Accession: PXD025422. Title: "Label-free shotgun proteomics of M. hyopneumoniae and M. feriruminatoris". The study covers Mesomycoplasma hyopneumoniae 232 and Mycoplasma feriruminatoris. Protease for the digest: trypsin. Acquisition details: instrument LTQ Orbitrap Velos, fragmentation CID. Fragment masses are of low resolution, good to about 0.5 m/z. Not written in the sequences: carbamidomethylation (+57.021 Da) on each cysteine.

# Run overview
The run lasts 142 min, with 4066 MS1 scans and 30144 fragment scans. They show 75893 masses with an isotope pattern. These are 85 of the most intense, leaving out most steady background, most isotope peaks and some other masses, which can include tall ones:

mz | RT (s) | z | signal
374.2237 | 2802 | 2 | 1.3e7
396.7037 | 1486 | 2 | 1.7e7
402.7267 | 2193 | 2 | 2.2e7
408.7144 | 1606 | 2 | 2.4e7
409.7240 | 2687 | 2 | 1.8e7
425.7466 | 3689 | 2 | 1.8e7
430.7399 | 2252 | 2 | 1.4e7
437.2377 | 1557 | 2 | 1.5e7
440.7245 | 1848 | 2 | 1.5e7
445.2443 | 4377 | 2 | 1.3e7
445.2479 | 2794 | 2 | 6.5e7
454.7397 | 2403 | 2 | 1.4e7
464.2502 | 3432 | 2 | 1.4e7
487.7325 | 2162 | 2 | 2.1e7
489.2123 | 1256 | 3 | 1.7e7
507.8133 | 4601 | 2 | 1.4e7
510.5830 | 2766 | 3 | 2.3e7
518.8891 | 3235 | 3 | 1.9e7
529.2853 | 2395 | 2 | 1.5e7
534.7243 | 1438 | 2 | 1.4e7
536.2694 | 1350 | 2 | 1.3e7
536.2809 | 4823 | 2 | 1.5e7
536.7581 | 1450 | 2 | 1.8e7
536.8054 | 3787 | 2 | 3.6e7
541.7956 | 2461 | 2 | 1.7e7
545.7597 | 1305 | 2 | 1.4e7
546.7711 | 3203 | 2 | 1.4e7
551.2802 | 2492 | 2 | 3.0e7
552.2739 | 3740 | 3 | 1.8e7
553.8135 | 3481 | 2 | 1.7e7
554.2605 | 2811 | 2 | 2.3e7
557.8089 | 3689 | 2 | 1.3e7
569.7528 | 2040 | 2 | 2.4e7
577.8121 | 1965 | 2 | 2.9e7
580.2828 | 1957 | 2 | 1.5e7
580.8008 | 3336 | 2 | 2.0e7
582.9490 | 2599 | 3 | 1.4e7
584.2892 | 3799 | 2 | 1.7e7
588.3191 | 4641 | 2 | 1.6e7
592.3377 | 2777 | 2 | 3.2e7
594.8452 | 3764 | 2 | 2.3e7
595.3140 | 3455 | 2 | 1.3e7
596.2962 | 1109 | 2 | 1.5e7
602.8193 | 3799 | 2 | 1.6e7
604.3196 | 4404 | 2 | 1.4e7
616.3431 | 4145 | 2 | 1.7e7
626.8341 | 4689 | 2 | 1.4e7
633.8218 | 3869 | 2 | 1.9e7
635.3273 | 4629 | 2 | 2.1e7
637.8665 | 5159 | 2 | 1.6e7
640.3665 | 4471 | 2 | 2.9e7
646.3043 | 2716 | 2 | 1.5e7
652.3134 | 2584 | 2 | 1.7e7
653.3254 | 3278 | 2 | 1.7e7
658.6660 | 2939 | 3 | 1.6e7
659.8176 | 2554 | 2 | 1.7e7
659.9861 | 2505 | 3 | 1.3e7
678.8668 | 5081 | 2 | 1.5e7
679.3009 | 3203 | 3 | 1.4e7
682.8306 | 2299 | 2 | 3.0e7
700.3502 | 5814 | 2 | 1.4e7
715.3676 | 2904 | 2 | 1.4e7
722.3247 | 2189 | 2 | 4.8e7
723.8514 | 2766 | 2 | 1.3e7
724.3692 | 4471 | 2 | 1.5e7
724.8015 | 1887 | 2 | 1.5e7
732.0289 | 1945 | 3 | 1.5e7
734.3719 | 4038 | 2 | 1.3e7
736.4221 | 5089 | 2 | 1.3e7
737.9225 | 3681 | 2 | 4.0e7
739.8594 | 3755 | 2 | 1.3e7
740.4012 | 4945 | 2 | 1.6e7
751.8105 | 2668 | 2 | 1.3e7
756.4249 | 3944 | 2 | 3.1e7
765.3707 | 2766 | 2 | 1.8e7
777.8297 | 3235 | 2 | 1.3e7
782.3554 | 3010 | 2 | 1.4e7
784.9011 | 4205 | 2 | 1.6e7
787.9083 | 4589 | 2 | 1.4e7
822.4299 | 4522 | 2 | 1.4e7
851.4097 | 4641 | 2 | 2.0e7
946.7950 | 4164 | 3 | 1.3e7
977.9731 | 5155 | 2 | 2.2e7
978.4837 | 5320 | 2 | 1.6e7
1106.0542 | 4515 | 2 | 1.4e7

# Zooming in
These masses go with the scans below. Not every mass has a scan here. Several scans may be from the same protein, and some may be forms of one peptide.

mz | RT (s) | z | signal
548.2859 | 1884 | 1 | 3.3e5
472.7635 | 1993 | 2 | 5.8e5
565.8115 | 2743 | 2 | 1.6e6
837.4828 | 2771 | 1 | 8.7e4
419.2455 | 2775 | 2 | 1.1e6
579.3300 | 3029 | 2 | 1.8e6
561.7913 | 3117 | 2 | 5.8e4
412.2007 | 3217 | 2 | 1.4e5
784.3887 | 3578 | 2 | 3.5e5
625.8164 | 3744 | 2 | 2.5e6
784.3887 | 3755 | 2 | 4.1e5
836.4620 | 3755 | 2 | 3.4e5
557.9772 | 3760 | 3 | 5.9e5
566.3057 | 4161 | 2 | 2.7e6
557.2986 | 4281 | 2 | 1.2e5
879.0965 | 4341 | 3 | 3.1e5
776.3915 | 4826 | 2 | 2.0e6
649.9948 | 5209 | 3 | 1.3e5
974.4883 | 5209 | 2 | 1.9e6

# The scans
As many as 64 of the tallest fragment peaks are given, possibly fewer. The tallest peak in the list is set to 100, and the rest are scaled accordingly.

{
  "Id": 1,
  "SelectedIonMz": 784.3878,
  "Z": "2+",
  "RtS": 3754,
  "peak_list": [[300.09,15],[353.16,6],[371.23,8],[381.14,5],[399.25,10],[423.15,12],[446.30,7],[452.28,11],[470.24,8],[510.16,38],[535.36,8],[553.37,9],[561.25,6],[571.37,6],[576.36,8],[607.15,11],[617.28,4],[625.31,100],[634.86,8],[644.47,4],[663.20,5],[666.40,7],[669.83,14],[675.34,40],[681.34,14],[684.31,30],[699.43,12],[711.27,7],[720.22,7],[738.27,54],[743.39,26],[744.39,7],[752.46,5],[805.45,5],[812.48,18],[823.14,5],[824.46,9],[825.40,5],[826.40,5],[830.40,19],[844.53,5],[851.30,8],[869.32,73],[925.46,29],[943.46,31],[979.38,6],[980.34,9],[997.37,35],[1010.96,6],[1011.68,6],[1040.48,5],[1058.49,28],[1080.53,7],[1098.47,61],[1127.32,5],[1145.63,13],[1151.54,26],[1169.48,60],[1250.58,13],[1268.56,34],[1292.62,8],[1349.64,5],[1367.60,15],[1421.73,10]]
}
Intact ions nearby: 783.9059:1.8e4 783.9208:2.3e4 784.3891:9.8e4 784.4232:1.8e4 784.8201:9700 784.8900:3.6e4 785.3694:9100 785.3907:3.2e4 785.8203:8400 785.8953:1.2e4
Proposed peptide: TVVVATQMLDSM(+15.99)EK [high, 99%]
Source protein: Pyruvate kinase (pyk, Q601E7, Mesomycoplasma hyopneumoniae)
Peak assignments: y3+ at 423.15; y4+ at 510.16; y5+ at 625.31; y6+ at 738.27; y7+ at 869.32; y8+ at 997.37; y9+ at 1098.47; y10+ at 1169.48; y11+ at 1268.56; y11++ at 634.86; y12+ at 1367.60; y12++ at 684.31; b3+ at 300.09; b4+ at 399.25; b5+ at 470.24; b6+ at 571.37; b7+ at 699.43; b8+ at 830.40; b9+ at 943.46; b10+ at 1058.49; b11+ at 1145.63; b12+ at 1292.62; b13+ at 1421.73; y5-H2O+ at 607.15; y6-H2O+ at 720.22; y7-H2O+ at 851.30; y8-H2O+ at 979.38; y8-NH3+ at 980.34; y9-H2O+ at 1080.53; y10-H2O+ at 1151.54; y10-H2O++ at 576.36; y11-H2O+ at 1250.58; y12-H2O+ at 1349.64; y12-H2O++ at 675.34; b4-H2O+ at 381.14; b5-H2O+ at 452.28; b6-H2O+ at 553.37; b7-H2O+ at 681.34; b8-H2O+ at 812.48; b9-H2O+ at 925.46; b10-H2O+ at 1040.48; a4+ at 371.23

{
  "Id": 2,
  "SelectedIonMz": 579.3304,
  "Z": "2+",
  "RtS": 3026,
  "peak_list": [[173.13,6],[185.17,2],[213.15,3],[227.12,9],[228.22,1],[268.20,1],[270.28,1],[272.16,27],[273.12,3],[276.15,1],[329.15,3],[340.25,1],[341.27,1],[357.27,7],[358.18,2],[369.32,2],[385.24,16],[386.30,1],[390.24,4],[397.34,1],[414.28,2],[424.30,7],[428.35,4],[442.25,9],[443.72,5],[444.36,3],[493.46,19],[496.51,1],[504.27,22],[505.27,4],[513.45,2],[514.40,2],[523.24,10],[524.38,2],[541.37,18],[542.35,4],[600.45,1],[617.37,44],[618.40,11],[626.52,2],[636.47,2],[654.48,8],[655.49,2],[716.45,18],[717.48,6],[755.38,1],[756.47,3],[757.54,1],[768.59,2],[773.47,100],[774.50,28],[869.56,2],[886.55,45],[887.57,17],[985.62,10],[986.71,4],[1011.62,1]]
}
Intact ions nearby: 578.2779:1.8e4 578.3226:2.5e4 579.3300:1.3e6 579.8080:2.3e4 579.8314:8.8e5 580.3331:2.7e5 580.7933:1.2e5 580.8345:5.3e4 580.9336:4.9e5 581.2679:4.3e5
Proposed peptide: TAVIGVINNEK [high, 99%]
Source protein: Pyruvate kinase (pyk, Q601E7, Mesomycoplasma hyopneumoniae)
Peak assignments: y3+ at 390.24; y4+ at 504.27; y5+ at 617.37; y6+ at 716.45; y7+ at 773.47; y8+ at 886.55; y8++ at 443.72; y9+ at 985.62; y9++ at 493.46; b2+ at 173.13; b3+ at 272.16; b4+ at 385.24; b5+ at 442.25; b6+ at 541.37; b7+ at 654.48; b10+ at 1011.62; y7-NH3+ at 756.47; b5-H2O+ at 424.30; b6-H2O+ at 523.24; a4+ at 357.27; a6+ at 513.45; b4+ isotope at 386.30; y4+ isotope at 505.27; b6-H2O+ isotope at 524.38; b6+ isotope at 542.35; y5+ isotope at 618.40; b7+ isotope at 655.49; y6+ isotope at 717.48; y7-NH3+ isotope at 757.54; y7+ isotope at 774.50; y8+ isotope at 887.57; y9+ isotope at 986.71

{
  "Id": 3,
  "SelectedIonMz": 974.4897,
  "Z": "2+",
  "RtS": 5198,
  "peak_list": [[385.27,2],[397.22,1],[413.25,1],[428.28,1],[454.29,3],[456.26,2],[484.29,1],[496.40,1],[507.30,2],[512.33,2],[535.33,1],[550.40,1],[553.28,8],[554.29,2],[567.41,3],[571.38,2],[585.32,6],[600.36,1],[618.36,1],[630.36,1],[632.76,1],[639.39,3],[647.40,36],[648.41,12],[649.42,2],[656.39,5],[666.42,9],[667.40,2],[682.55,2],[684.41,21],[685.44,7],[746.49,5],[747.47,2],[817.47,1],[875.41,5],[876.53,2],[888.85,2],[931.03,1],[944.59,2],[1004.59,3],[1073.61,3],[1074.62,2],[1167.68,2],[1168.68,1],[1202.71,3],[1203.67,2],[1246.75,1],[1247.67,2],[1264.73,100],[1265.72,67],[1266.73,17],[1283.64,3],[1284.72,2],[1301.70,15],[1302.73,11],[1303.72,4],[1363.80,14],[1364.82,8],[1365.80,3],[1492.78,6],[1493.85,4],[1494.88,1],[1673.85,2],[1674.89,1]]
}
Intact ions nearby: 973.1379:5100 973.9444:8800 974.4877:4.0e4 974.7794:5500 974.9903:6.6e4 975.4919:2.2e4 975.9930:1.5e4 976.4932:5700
Proposed peptide: GDLGLEVPYEEVPFQQK [high, 99%]
Source protein: Pyruvate kinase (pyk, Q601E7, Mesomycoplasma hyopneumoniae)
Peak assignments: y4+ at 550.40; y5+ at 647.40; y6+ at 746.49; y7+ at 875.41; y8+ at 1004.59; y9+ at 1167.68; y10+ at 1264.73; y11+ at 1363.80; y11++ at 682.55; y12+ at 1492.78; b5+ at 456.26; b6+ at 585.32; b7+ at 684.41; b10+ at 1073.61; b11+ at 1202.71; b12+ at 1301.70; b15+ at 1673.85; b6-H2O+ at 567.41; b7-H2O+ at 666.42; b12-H2O+ at 1283.64; a7+ at 656.39; y5+ isotope at 648.41; b7+ isotope at 685.44; y6+ isotope at 747.47; y7+ isotope at 876.53; b10+ isotope at 1074.62; y9+ isotope at 1168.68; b11+ isotope at 1203.67; y10+ isotope at 1265.72; b12-H2O+ isotope at 1284.72; b12+ isotope at 1302.73; y11+ isotope at 1364.82; y12+ isotope at 1493.85; b15+ isotope at 1674.89

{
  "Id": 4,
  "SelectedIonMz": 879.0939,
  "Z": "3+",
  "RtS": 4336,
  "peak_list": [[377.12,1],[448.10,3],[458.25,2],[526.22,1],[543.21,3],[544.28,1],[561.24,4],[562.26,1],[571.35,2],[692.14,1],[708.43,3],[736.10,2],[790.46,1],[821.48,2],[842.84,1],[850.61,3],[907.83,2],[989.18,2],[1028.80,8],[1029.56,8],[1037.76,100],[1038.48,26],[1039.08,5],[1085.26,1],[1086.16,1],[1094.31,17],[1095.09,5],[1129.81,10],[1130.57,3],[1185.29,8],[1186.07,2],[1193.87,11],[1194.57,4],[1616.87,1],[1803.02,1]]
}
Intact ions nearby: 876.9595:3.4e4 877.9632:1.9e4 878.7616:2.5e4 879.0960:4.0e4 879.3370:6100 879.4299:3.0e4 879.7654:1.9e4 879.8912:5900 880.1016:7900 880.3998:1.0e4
Proposed peptide: TM(+15.99)QALPYNTQGNSNNYLHLSVPR isolated at M+1 [very low, 35%]; TM(+15.99)QALPYNTQGN(+0.98)SNNYLHLSVPR [very low, 15%]; TM(+15.99)QALPYNTQGNSN(+0.98)NYLHLSVPR [very low, 15%]; TM(+15.99)QALPYNTQGNSNN(+0.98)YLHLSVPR [very low, 10%]; anything else [very low, 25%]
Peak assignments, taking the likeliest candidate: y4+ at 458.25; y5+ at 571.35; y6+ at 708.43; y15++ at 850.61; y18++ at 1037.76; y19++ at 1094.31; y20++ at 1129.81; y21++ at 1193.87; b3+ at 377.12; b4+ at 448.10; b5+ at 561.24; y10-H2O+ at 1194.57; y21-NH3++ at 1185.29; b5-H2O+ at 543.21; b5-H2O+ isotope at 544.28; b5+ isotope at 562.26

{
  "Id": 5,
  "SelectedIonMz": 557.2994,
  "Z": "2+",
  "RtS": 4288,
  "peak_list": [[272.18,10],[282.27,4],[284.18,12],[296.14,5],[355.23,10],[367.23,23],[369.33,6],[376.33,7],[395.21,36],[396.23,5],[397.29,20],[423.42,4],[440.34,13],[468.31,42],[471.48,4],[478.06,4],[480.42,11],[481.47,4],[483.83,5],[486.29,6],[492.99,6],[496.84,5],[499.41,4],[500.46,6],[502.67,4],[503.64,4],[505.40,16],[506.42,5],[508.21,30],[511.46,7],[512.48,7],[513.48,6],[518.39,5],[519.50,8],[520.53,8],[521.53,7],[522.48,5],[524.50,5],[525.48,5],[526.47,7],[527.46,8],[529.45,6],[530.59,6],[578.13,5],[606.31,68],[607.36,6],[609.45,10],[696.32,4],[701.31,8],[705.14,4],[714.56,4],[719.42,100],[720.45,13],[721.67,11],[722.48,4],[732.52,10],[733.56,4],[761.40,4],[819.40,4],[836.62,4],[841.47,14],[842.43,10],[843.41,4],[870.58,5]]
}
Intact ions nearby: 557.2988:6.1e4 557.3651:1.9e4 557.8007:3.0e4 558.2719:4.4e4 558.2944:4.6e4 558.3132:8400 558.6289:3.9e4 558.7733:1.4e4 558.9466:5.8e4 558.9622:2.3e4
Proposed peptide: (-17.03)-QLAVITENSR [fairly high, 95%]
Source protein: Pyruvate kinase (pyk, Q601E7, Mesomycoplasma hyopneumoniae)
Peak assignments: y3+ at 376.33; y4+ at 505.40; y5+ at 606.31; y6+ at 719.42; b3+ at 296.14; b4+ at 395.21; b5+ at 508.21; b6+ at 609.45; y6-H2O+ at 701.31; a4+ at 367.23; a5+ at 480.42; b4+ isotope at 396.23; y4+ isotope at 506.42; y5+ isotope at 607.36

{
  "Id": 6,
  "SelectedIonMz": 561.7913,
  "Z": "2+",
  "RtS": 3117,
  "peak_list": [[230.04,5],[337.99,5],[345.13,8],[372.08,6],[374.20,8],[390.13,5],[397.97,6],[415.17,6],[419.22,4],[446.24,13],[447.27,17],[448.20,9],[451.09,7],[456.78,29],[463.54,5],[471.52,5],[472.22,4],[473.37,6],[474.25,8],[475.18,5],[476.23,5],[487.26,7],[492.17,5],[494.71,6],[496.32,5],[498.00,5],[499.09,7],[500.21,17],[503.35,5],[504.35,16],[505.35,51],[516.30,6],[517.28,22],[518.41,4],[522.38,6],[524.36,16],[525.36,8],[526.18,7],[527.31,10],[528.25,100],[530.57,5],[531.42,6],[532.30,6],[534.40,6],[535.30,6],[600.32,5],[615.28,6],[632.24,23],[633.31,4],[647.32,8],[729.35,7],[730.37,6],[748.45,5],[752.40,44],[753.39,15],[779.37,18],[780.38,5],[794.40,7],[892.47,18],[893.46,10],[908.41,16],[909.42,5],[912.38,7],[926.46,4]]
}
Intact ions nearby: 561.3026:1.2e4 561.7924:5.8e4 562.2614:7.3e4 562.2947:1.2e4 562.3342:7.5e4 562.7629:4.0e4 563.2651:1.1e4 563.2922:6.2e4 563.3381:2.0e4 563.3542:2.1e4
Proposed peptide: no reliable match

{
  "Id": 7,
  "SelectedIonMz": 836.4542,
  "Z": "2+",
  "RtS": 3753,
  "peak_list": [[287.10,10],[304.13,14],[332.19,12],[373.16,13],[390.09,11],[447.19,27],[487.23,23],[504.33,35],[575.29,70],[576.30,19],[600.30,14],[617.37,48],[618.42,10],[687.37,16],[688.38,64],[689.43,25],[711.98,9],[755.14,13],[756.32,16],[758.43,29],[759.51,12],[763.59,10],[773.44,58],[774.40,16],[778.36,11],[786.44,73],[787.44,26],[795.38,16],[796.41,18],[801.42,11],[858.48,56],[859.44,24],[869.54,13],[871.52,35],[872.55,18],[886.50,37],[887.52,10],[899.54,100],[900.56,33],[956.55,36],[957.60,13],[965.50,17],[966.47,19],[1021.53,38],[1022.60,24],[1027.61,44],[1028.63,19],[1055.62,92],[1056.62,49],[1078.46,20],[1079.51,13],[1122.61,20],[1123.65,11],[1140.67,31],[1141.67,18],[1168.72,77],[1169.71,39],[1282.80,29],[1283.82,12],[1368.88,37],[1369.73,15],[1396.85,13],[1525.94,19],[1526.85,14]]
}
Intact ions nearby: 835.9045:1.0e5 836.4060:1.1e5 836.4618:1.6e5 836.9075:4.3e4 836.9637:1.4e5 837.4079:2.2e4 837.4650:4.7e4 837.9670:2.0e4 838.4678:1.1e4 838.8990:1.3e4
Compared with scan 2, the neutral mass is about 514.25 Da heavier. Shared peaks include that scan's y3+, y4+, y5+, y7+ and y8+. Shifted by that mass: scan 2's b2+ to 687.37 (b6+ here), b3+ to 786.44 (b7+ here), b4+ to 899.54 (b8+ here), b5+ to 956.55 (b9+ here), b6+ to 1055.62 (b10+ here).
Proposed peptide: FRPNTAVIGVINNEK [fairly high, 90%]
Source protein: Pyruvate kinase (pyk, Q601E7, Mesomycoplasma hyopneumoniae)
Peak assignments: y3+ at 390.09; y4+ at 504.33; y5+ at 617.37; y7+ at 773.44; y8+ at 886.50; y10+ at 1056.62; y13+ at 1368.88; b2+ at 304.13; b6+ at 687.37; b7+ at 786.44; b8+ at 899.54; b9+ at 956.55; b10+ at 1055.62; b11+ at 1168.72; b12+ at 1282.80; b13+ at 1396.85; b14+ at 1525.94; y5-NH3+ at 600.30; y8-NH3+ at 869.54; b2-NH3+ at 287.10; a7+ at 758.43; y3-NH3+ or a3+ at 373.16; y4-NH3+ or a4+ at 487.23; y11-NH3+ or a11+ at 1140.67; y5+ isotope at 618.42; y7+ isotope at 774.40; b7+ isotope at 787.44; y8+ isotope at 887.52; b8+ isotope at 900.56; b9+ isotope at 957.60; b11+ isotope at 1169.71; b12+ isotope at 1283.82; y13+ isotope at 1369.73; b14+ isotope at 1526.85

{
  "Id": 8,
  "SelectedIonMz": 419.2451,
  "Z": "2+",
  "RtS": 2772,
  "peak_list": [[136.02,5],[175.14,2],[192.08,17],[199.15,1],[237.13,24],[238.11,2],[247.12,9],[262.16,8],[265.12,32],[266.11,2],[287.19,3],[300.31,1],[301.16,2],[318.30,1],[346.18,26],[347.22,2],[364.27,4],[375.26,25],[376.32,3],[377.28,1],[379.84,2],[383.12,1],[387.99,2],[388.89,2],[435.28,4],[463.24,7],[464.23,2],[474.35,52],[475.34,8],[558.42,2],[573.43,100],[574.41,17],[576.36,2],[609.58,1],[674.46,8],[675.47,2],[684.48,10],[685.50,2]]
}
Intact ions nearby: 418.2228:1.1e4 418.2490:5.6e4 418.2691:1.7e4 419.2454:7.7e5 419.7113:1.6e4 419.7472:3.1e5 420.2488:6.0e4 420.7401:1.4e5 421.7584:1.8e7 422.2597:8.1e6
Proposed peptide: YTVVLSR [high, 99%]
Source protein: Pyruvate kinase (pyk, Q601E7, Mesomycoplasma hyopneumoniae)
Peak assignments: y1+ at 175.14; y2+ at 262.16; y3+ at 375.26; y4+ at 474.35; y5+ at 573.43; y5++ at 287.19; y6+ at 674.46; b2+ at 265.12; b3+ at 364.27; b4+ at 463.24; b5+ at 576.36; b2-H2O+ at 247.12; b3-H2O+ at 346.18; b5-H2O+ at 558.42; a2+ at 237.13; a4+ at 435.28; y3+ isotope at 376.32; b4+ isotope at 464.23; y4+ isotope at 475.34; y5+ isotope at 574.41; y6+ isotope at 675.47

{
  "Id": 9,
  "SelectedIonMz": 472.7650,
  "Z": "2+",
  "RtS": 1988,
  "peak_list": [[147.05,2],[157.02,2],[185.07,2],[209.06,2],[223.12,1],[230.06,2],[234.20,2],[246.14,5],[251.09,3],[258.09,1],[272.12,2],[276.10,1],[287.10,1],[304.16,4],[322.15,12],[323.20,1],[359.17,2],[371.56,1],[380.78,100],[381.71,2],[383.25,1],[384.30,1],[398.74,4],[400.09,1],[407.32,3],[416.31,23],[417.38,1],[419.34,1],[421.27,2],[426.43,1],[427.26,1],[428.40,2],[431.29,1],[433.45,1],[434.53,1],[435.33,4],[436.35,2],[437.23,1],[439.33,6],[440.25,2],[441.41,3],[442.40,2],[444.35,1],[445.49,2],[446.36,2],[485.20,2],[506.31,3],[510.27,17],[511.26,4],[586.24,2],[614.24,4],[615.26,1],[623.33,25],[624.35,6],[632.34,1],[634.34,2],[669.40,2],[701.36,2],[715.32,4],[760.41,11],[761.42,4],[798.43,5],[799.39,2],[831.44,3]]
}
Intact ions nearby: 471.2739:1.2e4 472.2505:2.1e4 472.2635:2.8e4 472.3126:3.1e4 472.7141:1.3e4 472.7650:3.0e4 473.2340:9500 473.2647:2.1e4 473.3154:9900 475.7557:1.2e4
Proposed peptide: LAHLAYEK [high, 99%]
Source protein: Pyruvate kinase (pyk, Q601E7, Mesomycoplasma hyopneumoniae)
Peak assignments: y3+ at 439.33; y4+ at 510.27; y5+ at 623.33; y6+ at 760.41; y6++ at 380.78; y7+ at 831.44; y7++ at 416.31; b3+ at 322.15; b4+ at 435.33; b5+ at 506.31; b6+ at 669.40; b7+ at 798.43; y3-H2O+ at 421.27; b3-H2O+ at 304.16; y3+ isotope at 440.25; y4+ isotope at 511.26; y5+ isotope at 624.35; y6+ isotope at 761.42; b7+ isotope at 799.39

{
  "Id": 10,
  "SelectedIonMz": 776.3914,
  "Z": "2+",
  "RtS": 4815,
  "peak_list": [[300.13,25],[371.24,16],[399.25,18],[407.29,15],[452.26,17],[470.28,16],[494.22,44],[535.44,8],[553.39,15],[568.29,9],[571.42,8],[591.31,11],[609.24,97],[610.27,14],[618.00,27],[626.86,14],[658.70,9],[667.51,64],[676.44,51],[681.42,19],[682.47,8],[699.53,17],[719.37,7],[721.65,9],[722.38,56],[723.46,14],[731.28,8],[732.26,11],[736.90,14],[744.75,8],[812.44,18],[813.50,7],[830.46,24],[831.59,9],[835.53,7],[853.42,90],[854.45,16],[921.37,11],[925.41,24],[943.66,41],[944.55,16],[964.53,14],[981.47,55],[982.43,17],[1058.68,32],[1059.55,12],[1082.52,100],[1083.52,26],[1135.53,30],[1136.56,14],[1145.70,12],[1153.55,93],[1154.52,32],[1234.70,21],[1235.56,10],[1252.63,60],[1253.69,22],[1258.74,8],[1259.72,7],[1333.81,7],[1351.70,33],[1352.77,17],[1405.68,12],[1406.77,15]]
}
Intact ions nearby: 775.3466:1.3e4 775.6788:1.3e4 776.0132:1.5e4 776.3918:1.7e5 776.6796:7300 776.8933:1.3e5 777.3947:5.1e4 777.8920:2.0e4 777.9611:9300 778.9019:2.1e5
Against scan 1, this peptide measures about 15.99 Da lighter. The peaks in common include that scan's b4+, b5+, b6+, b7+, b8+, b9+, b10+ and b11+. Shifted by that mass: that scan's b13+ to 1405.68, y3+ to 407.29, y4+ to 494.22, y5+ to 609.24, y6+ to 722.38.
Proposed peptide: TVVVATQMLDSMEK [high, 99%]
Source protein: Pyruvate kinase (pyk, Q601E7, Mesomycoplasma hyopneumoniae)
Peak assignments: y3+ at 407.29; y4+ at 494.22; y5+ at 609.24; y6+ at 722.38; y7+ at 853.42; y8+ at 981.47; y9+ at 1082.52; y10+ at 1153.55; y11+ at 1252.63; y11++ at 626.86; y12+ at 1351.70; y12++ at 676.44; b3+ at 300.13; b4+ at 399.25; b5+ at 470.28; b6+ at 571.42; b7+ at 699.53; b8+ at 830.46; b9+ at 943.66; b10+ at 1058.68; b11+ at 1145.70; b13+ at 1405.68; y5-H2O+ at 591.31; y7-H2O+ at 835.53; y10-H2O++ at 568.29; y11-H2O++ at 618.00; y12-H2O+ at 1333.81; b5-H2O+ at 452.26; b6-H2O+ at 553.39; b7-H2O+ at 681.42; b8-H2O+ at 812.44; b12-H2O+ at 1258.74; a4+ at 371.24; y5+ isotope at 610.27; y6+ isotope at 723.46; b8+ isotope at 831.59; y7+ isotope at 854.45; b9+ isotope at 944.55; y8+ isotope at 982.43; b10+ isotope at 1059.55; y9+ isotope at 1083.52; y10+ isotope at 1154.52; y11+ isotope at 1253.69; y12+ isotope at 1352.77

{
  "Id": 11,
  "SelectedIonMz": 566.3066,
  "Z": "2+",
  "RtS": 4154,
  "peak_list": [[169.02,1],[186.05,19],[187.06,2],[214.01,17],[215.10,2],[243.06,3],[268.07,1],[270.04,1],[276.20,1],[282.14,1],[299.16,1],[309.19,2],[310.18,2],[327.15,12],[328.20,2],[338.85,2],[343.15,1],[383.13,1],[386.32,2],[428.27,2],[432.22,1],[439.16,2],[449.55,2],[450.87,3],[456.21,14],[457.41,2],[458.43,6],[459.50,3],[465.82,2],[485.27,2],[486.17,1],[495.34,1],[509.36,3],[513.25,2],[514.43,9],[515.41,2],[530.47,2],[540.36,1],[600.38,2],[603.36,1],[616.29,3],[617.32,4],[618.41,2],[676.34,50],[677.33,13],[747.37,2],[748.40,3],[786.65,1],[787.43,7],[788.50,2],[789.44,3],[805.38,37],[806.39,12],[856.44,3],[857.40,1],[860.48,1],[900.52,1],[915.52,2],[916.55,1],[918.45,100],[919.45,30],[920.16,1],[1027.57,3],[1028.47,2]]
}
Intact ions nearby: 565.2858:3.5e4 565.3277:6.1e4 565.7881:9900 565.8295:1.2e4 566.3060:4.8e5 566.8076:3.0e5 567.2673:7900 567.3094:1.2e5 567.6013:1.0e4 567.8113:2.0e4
Proposed peptide: NVLEPFGVEK [high, 99%]
Source protein: Pyruvate kinase (pyk, Q601E7, Mesomycoplasma hyopneumoniae)
Peak assignments: y6+ at 676.34; y7+ at 805.38; y8+ at 918.45; y9++ at 509.36; b2+ at 214.01; b3+ at 327.15; b4+ at 456.21; b8+ at 856.44; y7-H2O+ at 787.43; b3-H2O+ at 309.19; b4-NH3+ at 439.16; a2+ at 186.05; y6+ isotope at 677.33; y7-H2O+ isotope at 788.50; y7+ isotope at 806.39; b8+ isotope at 857.40; y8+ isotope at 919.45

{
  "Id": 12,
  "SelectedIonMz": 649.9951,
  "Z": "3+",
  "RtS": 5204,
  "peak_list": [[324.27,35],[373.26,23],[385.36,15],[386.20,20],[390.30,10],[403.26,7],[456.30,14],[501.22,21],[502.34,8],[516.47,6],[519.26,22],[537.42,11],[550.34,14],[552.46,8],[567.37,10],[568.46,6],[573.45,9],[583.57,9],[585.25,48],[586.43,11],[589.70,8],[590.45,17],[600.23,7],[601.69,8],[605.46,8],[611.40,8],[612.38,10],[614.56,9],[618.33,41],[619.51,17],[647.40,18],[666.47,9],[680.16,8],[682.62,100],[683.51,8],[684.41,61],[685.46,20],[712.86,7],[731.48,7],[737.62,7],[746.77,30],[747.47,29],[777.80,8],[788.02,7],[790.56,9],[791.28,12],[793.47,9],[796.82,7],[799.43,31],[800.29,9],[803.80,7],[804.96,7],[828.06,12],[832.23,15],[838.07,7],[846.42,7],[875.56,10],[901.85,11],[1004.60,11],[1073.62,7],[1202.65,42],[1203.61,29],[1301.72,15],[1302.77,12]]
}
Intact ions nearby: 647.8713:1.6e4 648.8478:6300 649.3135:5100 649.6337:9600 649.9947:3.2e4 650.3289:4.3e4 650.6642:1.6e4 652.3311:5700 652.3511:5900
The same neutral mass as scan 3, in a different charge state and at about the same time. Recurring here: that scan's b10+, b11+, b12+, y4+, y5+, y7+, y8+ and y11++.
Proposed peptide: GDLGLEVPYEEVPFQQK [high, 99%]
Source protein: Pyruvate kinase (pyk, Q601E7, Mesomycoplasma hyopneumoniae)
Peak assignments: y3+ at 403.26; y4+ at 550.34; y5+ at 647.40; y5++ at 324.27; y7+ at 875.56; y8+ at 1004.60; y11++ at 682.62; y12++ at 746.77; y13++ at 803.80; y14++ at 832.23; b5+ at 456.30; b6+ at 585.25; b7+ at 684.41; b10+ at 1073.62; b10++ at 537.42; b11+ at 1202.65; b12+ at 1301.72; b16++ at 901.85; y3-H2O+ at 385.36; y3-NH3+ at 386.20; b6-H2O+ at 567.37; b7-H2O+ at 666.47; b6+ isotope at 586.43; b7+ isotope at 685.46; b11+ isotope at 1203.61; b12+ isotope at 1302.77

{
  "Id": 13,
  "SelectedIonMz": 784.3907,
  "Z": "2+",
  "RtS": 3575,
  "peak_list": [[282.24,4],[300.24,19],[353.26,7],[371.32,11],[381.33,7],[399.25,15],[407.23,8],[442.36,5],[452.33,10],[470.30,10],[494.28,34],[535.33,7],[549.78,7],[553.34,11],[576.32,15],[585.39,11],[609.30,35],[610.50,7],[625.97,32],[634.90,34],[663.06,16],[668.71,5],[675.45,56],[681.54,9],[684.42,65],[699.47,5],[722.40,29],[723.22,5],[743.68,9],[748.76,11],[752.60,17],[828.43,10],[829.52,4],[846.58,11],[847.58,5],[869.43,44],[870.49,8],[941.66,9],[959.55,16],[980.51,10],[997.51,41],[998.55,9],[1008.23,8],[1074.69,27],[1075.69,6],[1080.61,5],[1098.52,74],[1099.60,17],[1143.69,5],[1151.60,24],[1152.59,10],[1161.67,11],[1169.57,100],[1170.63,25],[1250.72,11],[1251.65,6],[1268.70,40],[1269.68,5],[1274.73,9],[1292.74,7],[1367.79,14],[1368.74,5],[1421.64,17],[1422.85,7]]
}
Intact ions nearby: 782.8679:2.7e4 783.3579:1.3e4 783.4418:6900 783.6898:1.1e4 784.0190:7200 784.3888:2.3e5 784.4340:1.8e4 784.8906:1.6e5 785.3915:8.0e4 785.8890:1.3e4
Same precursor as scan 1, but 3 min earlier. A modification may sit on another residue here, which would move the fragments between the two sites. The peaks in common include scan 1's y7+, y8+, y9+, y10+, y11+, y11++, y12+ and y12++.
Proposed peptide: TVVVATQM(+15.99)LDSMEK [high, 99%]
Source protein: Pyruvate kinase (pyk, Q601E7, Mesomycoplasma hyopneumoniae)
Peak assignments: y3+ at 407.23; y4+ at 494.28; y5+ at 609.30; y6+ at 722.40; y7+ at 869.43; y8+ at 997.51; y9+ at 1098.52; y9++ at 549.78; y10+ at 1169.57; y10++ at 585.39; y11+ at 1268.70; y11++ at 634.90; y12+ at 1367.79; y12++ at 684.42; b3+ at 300.24; b4+ at 399.25; b5+ at 470.30; b7+ at 699.47; b8+ at 846.58; b9+ at 959.55; b10+ at 1074.69; b11+ at 1161.67; b12+ at 1292.74; b13+ at 1421.64; y8-NH3+ at 980.51; y9-H2O+ at 1080.61; y10-H2O+ at 1151.60; y10-H2O++ at 576.32; y11-H2O+ at 1250.72; y11-H2O++ at 625.97; y12-H2O++ at 675.45; b3-H2O+ at 282.24; b4-H2O+ at 381.33; b5-H2O+ at 452.33; b6-H2O+ at 553.34; b7-H2O+ at 681.54; b8-H2O+ at 828.43; b11-H2O+ at 1143.69; b12-H2O+ at 1274.73; a4+ at 371.32; a5+ at 442.36; y5+ isotope at 610.50; y6+ isotope at 723.22; b8+ isotope at 847.58; y7+ isotope at 870.49; y8+ isotope at 998.55; b10+ isotope at 1075.69; y9+ isotope at 1099.60; y10-H2O+ isotope at 1152.59; y10+ isotope at 1170.63; y11+ isotope at 1269.68; y12+ isotope at 1368.74

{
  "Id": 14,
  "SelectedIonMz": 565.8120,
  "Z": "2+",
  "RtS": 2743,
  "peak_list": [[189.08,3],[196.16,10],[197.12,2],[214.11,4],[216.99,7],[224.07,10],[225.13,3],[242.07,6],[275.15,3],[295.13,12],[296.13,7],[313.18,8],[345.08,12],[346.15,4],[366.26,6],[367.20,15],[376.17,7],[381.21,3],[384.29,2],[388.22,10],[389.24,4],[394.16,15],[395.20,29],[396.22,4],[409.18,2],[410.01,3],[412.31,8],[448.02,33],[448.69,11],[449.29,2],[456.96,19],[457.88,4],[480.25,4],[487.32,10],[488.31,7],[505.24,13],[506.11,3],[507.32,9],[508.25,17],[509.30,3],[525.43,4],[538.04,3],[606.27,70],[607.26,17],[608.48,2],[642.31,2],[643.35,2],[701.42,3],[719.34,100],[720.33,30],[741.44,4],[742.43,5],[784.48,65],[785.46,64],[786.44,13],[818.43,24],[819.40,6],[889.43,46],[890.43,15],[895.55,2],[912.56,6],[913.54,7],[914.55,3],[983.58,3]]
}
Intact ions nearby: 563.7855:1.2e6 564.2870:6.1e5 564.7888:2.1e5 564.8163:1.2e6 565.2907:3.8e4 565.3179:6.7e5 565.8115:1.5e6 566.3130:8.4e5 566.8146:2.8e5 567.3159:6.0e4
Relative to scan 5, the neutral mass is about 17.03 Da heavier. The peaks in common include scan 5's y3+, y4+, y5+ and y6+. Shifted by that mass: that scan's b3+ to 313.18, b4+ to 412.31, b5+ to 525.43.
Proposed peptide: QLAVITENSR [high, 99%]
Source protein: Pyruvate kinase (pyk, Q601E7, Mesomycoplasma hyopneumoniae)
Peak assignments: y3+ at 376.17; y4+ at 505.24; y5+ at 606.27; y6+ at 719.34; y7+ at 818.43; y8+ at 889.43; b2+ at 242.07; b3+ at 313.18; b4+ at 412.31; b5+ at 525.43; y6-H2O+ at 701.42; b2-H2O+ at 224.07; b3-H2O+ at 295.13; b4-H2O+ at 394.16; b4-NH3+ at 395.20; b5-H2O+ at 507.32; b5-NH3+ at 508.25; a2+ at 214.11; a4+ at 384.29; b4-NH3+ isotope at 396.22; y4+ isotope at 506.11; b5-NH3+ isotope at 509.30; y5+ isotope at 607.26; y6+ isotope at 720.33; y7+ isotope at 819.40; y8+ isotope at 890.43

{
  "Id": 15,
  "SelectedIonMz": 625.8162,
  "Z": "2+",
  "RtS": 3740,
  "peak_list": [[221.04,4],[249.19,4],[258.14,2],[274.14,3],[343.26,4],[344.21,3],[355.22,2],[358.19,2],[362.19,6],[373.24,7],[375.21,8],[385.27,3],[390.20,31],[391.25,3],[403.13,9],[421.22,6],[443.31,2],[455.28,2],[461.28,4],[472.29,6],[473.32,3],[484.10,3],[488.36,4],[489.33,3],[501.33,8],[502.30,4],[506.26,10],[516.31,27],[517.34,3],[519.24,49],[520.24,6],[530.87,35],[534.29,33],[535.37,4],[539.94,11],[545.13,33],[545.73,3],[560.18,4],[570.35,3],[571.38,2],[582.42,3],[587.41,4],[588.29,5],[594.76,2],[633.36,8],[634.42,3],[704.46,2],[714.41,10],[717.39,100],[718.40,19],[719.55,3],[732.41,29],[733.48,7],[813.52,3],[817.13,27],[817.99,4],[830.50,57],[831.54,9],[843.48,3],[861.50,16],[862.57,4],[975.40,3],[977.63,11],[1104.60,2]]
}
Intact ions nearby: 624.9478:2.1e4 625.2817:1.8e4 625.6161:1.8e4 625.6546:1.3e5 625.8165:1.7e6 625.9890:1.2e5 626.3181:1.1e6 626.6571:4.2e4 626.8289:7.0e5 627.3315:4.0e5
Proposed peptide: GDTFLVVENEK [high, 99%]
Source protein: Pyruvate kinase (pyk, Q601E7, Mesomycoplasma hyopneumoniae)
Peak assignments: y3+ at 390.20; y4+ at 519.24; y6+ at 717.39; y7+ at 830.50; y8+ at 977.63; y9++ at 539.94; b3+ at 274.14; b4+ at 421.22; b5+ at 534.29; b6+ at 633.36; b7+ at 732.41; b8+ at 861.50; b10+ at 1104.60; y2-H2O+ at 258.14; y3-NH3+ at 373.24; y4-H2O+ at 501.33; y7-NH3+ at 813.52; y9-H2O++ at 530.87; b4-H2O+ at 403.13; b5-H2O+ at 516.31; b7-H2O+ at 714.41; b8-H2O+ at 843.48; a5+ at 506.26; a7+ at 704.46; y3+ isotope at 391.25; b5-H2O+ isotope at 517.34; y4+ isotope at 520.24; b5+ isotope at 535.37; b6+ isotope at 634.42; y6+ isotope at 718.40; b7+ isotope at 733.48; y7+ isotope at 831.54; b8+ isotope at 862.57

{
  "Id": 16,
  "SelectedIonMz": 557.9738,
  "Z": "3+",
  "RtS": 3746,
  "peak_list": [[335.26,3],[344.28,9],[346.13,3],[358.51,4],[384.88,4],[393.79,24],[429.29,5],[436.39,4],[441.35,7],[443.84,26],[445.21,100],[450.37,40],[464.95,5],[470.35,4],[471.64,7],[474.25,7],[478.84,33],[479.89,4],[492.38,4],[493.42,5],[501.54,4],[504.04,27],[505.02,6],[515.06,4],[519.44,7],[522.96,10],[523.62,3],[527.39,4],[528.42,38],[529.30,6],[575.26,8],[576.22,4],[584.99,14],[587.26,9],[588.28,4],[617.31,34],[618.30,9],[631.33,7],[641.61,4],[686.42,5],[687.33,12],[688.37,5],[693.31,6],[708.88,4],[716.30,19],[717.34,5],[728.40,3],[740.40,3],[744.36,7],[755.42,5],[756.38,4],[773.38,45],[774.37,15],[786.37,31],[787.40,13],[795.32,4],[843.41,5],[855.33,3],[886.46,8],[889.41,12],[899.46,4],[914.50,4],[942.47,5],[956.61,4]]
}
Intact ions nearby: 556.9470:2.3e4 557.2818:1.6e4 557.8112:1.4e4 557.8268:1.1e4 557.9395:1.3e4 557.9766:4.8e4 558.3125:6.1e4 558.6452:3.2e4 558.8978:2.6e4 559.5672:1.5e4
The same neutral mass as scan 7, in a different charge state and at about the same time. The peaks in common include scan 7's b6+, b7+, b8+, b9+, y5+, y7+ and y8+.
Proposed peptide: FRPNTAVIGVINNEK [fairly high, 90%]
Source protein: Pyruvate kinase (pyk, Q601E7, Mesomycoplasma hyopneumoniae)
Peak assignments: y5+ at 617.31; y6+ at 716.30; y7+ at 773.38; y8+ at 886.46; y8++ at 443.84; b6+ at 687.33; b6++ at 344.28; b7+ at 786.37; b7++ at 393.79; b8+ at 899.46; b8++ at 450.37; b9+ at 956.61; b9++ at 478.84; b10++ at 528.42; b11++ at 584.99; y5+ isotope at 618.30; b6+ isotope at 688.37; y6+ isotope at 717.34; y7+ isotope at 774.37; b7+ isotope at 787.40

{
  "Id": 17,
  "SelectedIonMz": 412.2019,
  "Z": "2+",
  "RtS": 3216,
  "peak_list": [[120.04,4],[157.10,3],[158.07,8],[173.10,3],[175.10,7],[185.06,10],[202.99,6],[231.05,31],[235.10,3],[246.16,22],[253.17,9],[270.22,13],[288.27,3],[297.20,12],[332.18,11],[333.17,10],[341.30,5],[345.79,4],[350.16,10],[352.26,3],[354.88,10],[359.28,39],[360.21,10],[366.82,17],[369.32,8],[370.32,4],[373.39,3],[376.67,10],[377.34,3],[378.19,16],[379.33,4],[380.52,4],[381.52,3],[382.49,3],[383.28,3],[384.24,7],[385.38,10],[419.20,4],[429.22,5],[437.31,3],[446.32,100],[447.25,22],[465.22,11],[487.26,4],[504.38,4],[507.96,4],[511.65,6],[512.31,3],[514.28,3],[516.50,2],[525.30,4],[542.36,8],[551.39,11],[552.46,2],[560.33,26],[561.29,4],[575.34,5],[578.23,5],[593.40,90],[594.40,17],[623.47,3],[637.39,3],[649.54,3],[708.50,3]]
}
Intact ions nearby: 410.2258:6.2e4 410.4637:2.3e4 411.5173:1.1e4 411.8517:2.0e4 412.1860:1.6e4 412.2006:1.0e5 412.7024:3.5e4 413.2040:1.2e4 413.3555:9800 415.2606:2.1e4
Proposed peptide: N(+0.98)DFSLAR [high, 99%]
Source protein: Pyruvate kinase (pyk, Q601E7, Mesomycoplasma hyopneumoniae)
Peak assignments: y1+ at 175.10; y2+ at 246.16; y3+ at 359.28; y4+ at 446.32; y5+ at 593.40; y5++ at 297.20; y6+ at 708.50; y6++ at 354.88; b2+ at 231.05; b3+ at 378.19; b4+ at 465.22; b5+ at 578.23; y3-H2O+ at 341.30; y5-H2O+ at 575.34; b5-H2O+ at 560.33; a3+ at 350.16; imm F at 120.04; b3+ isotope at 379.33; y4+ isotope at 447.25; y5+ isotope at 594.40

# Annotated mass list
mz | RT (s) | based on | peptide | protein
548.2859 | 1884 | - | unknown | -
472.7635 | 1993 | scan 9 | LAHLAYEK | pyk
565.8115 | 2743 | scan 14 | QLAVITENSR | pyk
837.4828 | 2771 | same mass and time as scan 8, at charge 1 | YTVVLSR | pyk
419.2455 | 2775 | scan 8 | YTVVLSR | pyk
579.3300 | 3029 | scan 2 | TAVIGVINNEK | pyk
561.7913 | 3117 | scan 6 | unknown | -
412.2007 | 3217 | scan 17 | N(+0.98)DFSLAR | pyk
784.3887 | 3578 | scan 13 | TVVVATQM(+15.99)LDSMEK | pyk
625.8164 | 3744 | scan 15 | GDTFLVVENEK | pyk
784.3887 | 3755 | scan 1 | TVVVATQMLDSM(+15.99)EK | pyk
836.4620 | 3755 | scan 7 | FRPNTAVIGVINNEK | pyk
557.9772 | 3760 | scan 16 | FRPNTAVIGVINNEK | pyk
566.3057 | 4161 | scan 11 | NVLEPFGVEK | pyk
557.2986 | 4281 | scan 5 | (-17.03)-QLAVITENSR | pyk
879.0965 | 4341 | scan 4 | TM(+15.99)QALPYNTQGNSNNYLHLSVPR isolated at M+1 (only a guess) | -
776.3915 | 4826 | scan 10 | TVVVATQMLDSMEK | pyk
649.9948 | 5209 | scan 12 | GDLGLEVPYEEVPFQQK | pyk
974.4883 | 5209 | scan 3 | GDLGLEVPYEEVPFQQK | pyk

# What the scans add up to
- Scans 1, 2, 3, 5, 7, 8, 9, 10, 11, 12, 13, 14, 15, 16 and 17: 10 peptides of Pyruvate kinase (pyk, Q601E7, Mesomycoplasma hyopneumoniae). These scans cover residues 255-271, 283-296, 358-367, 377-384, 388-394, 405-419 and 445-472 of its 478 residues.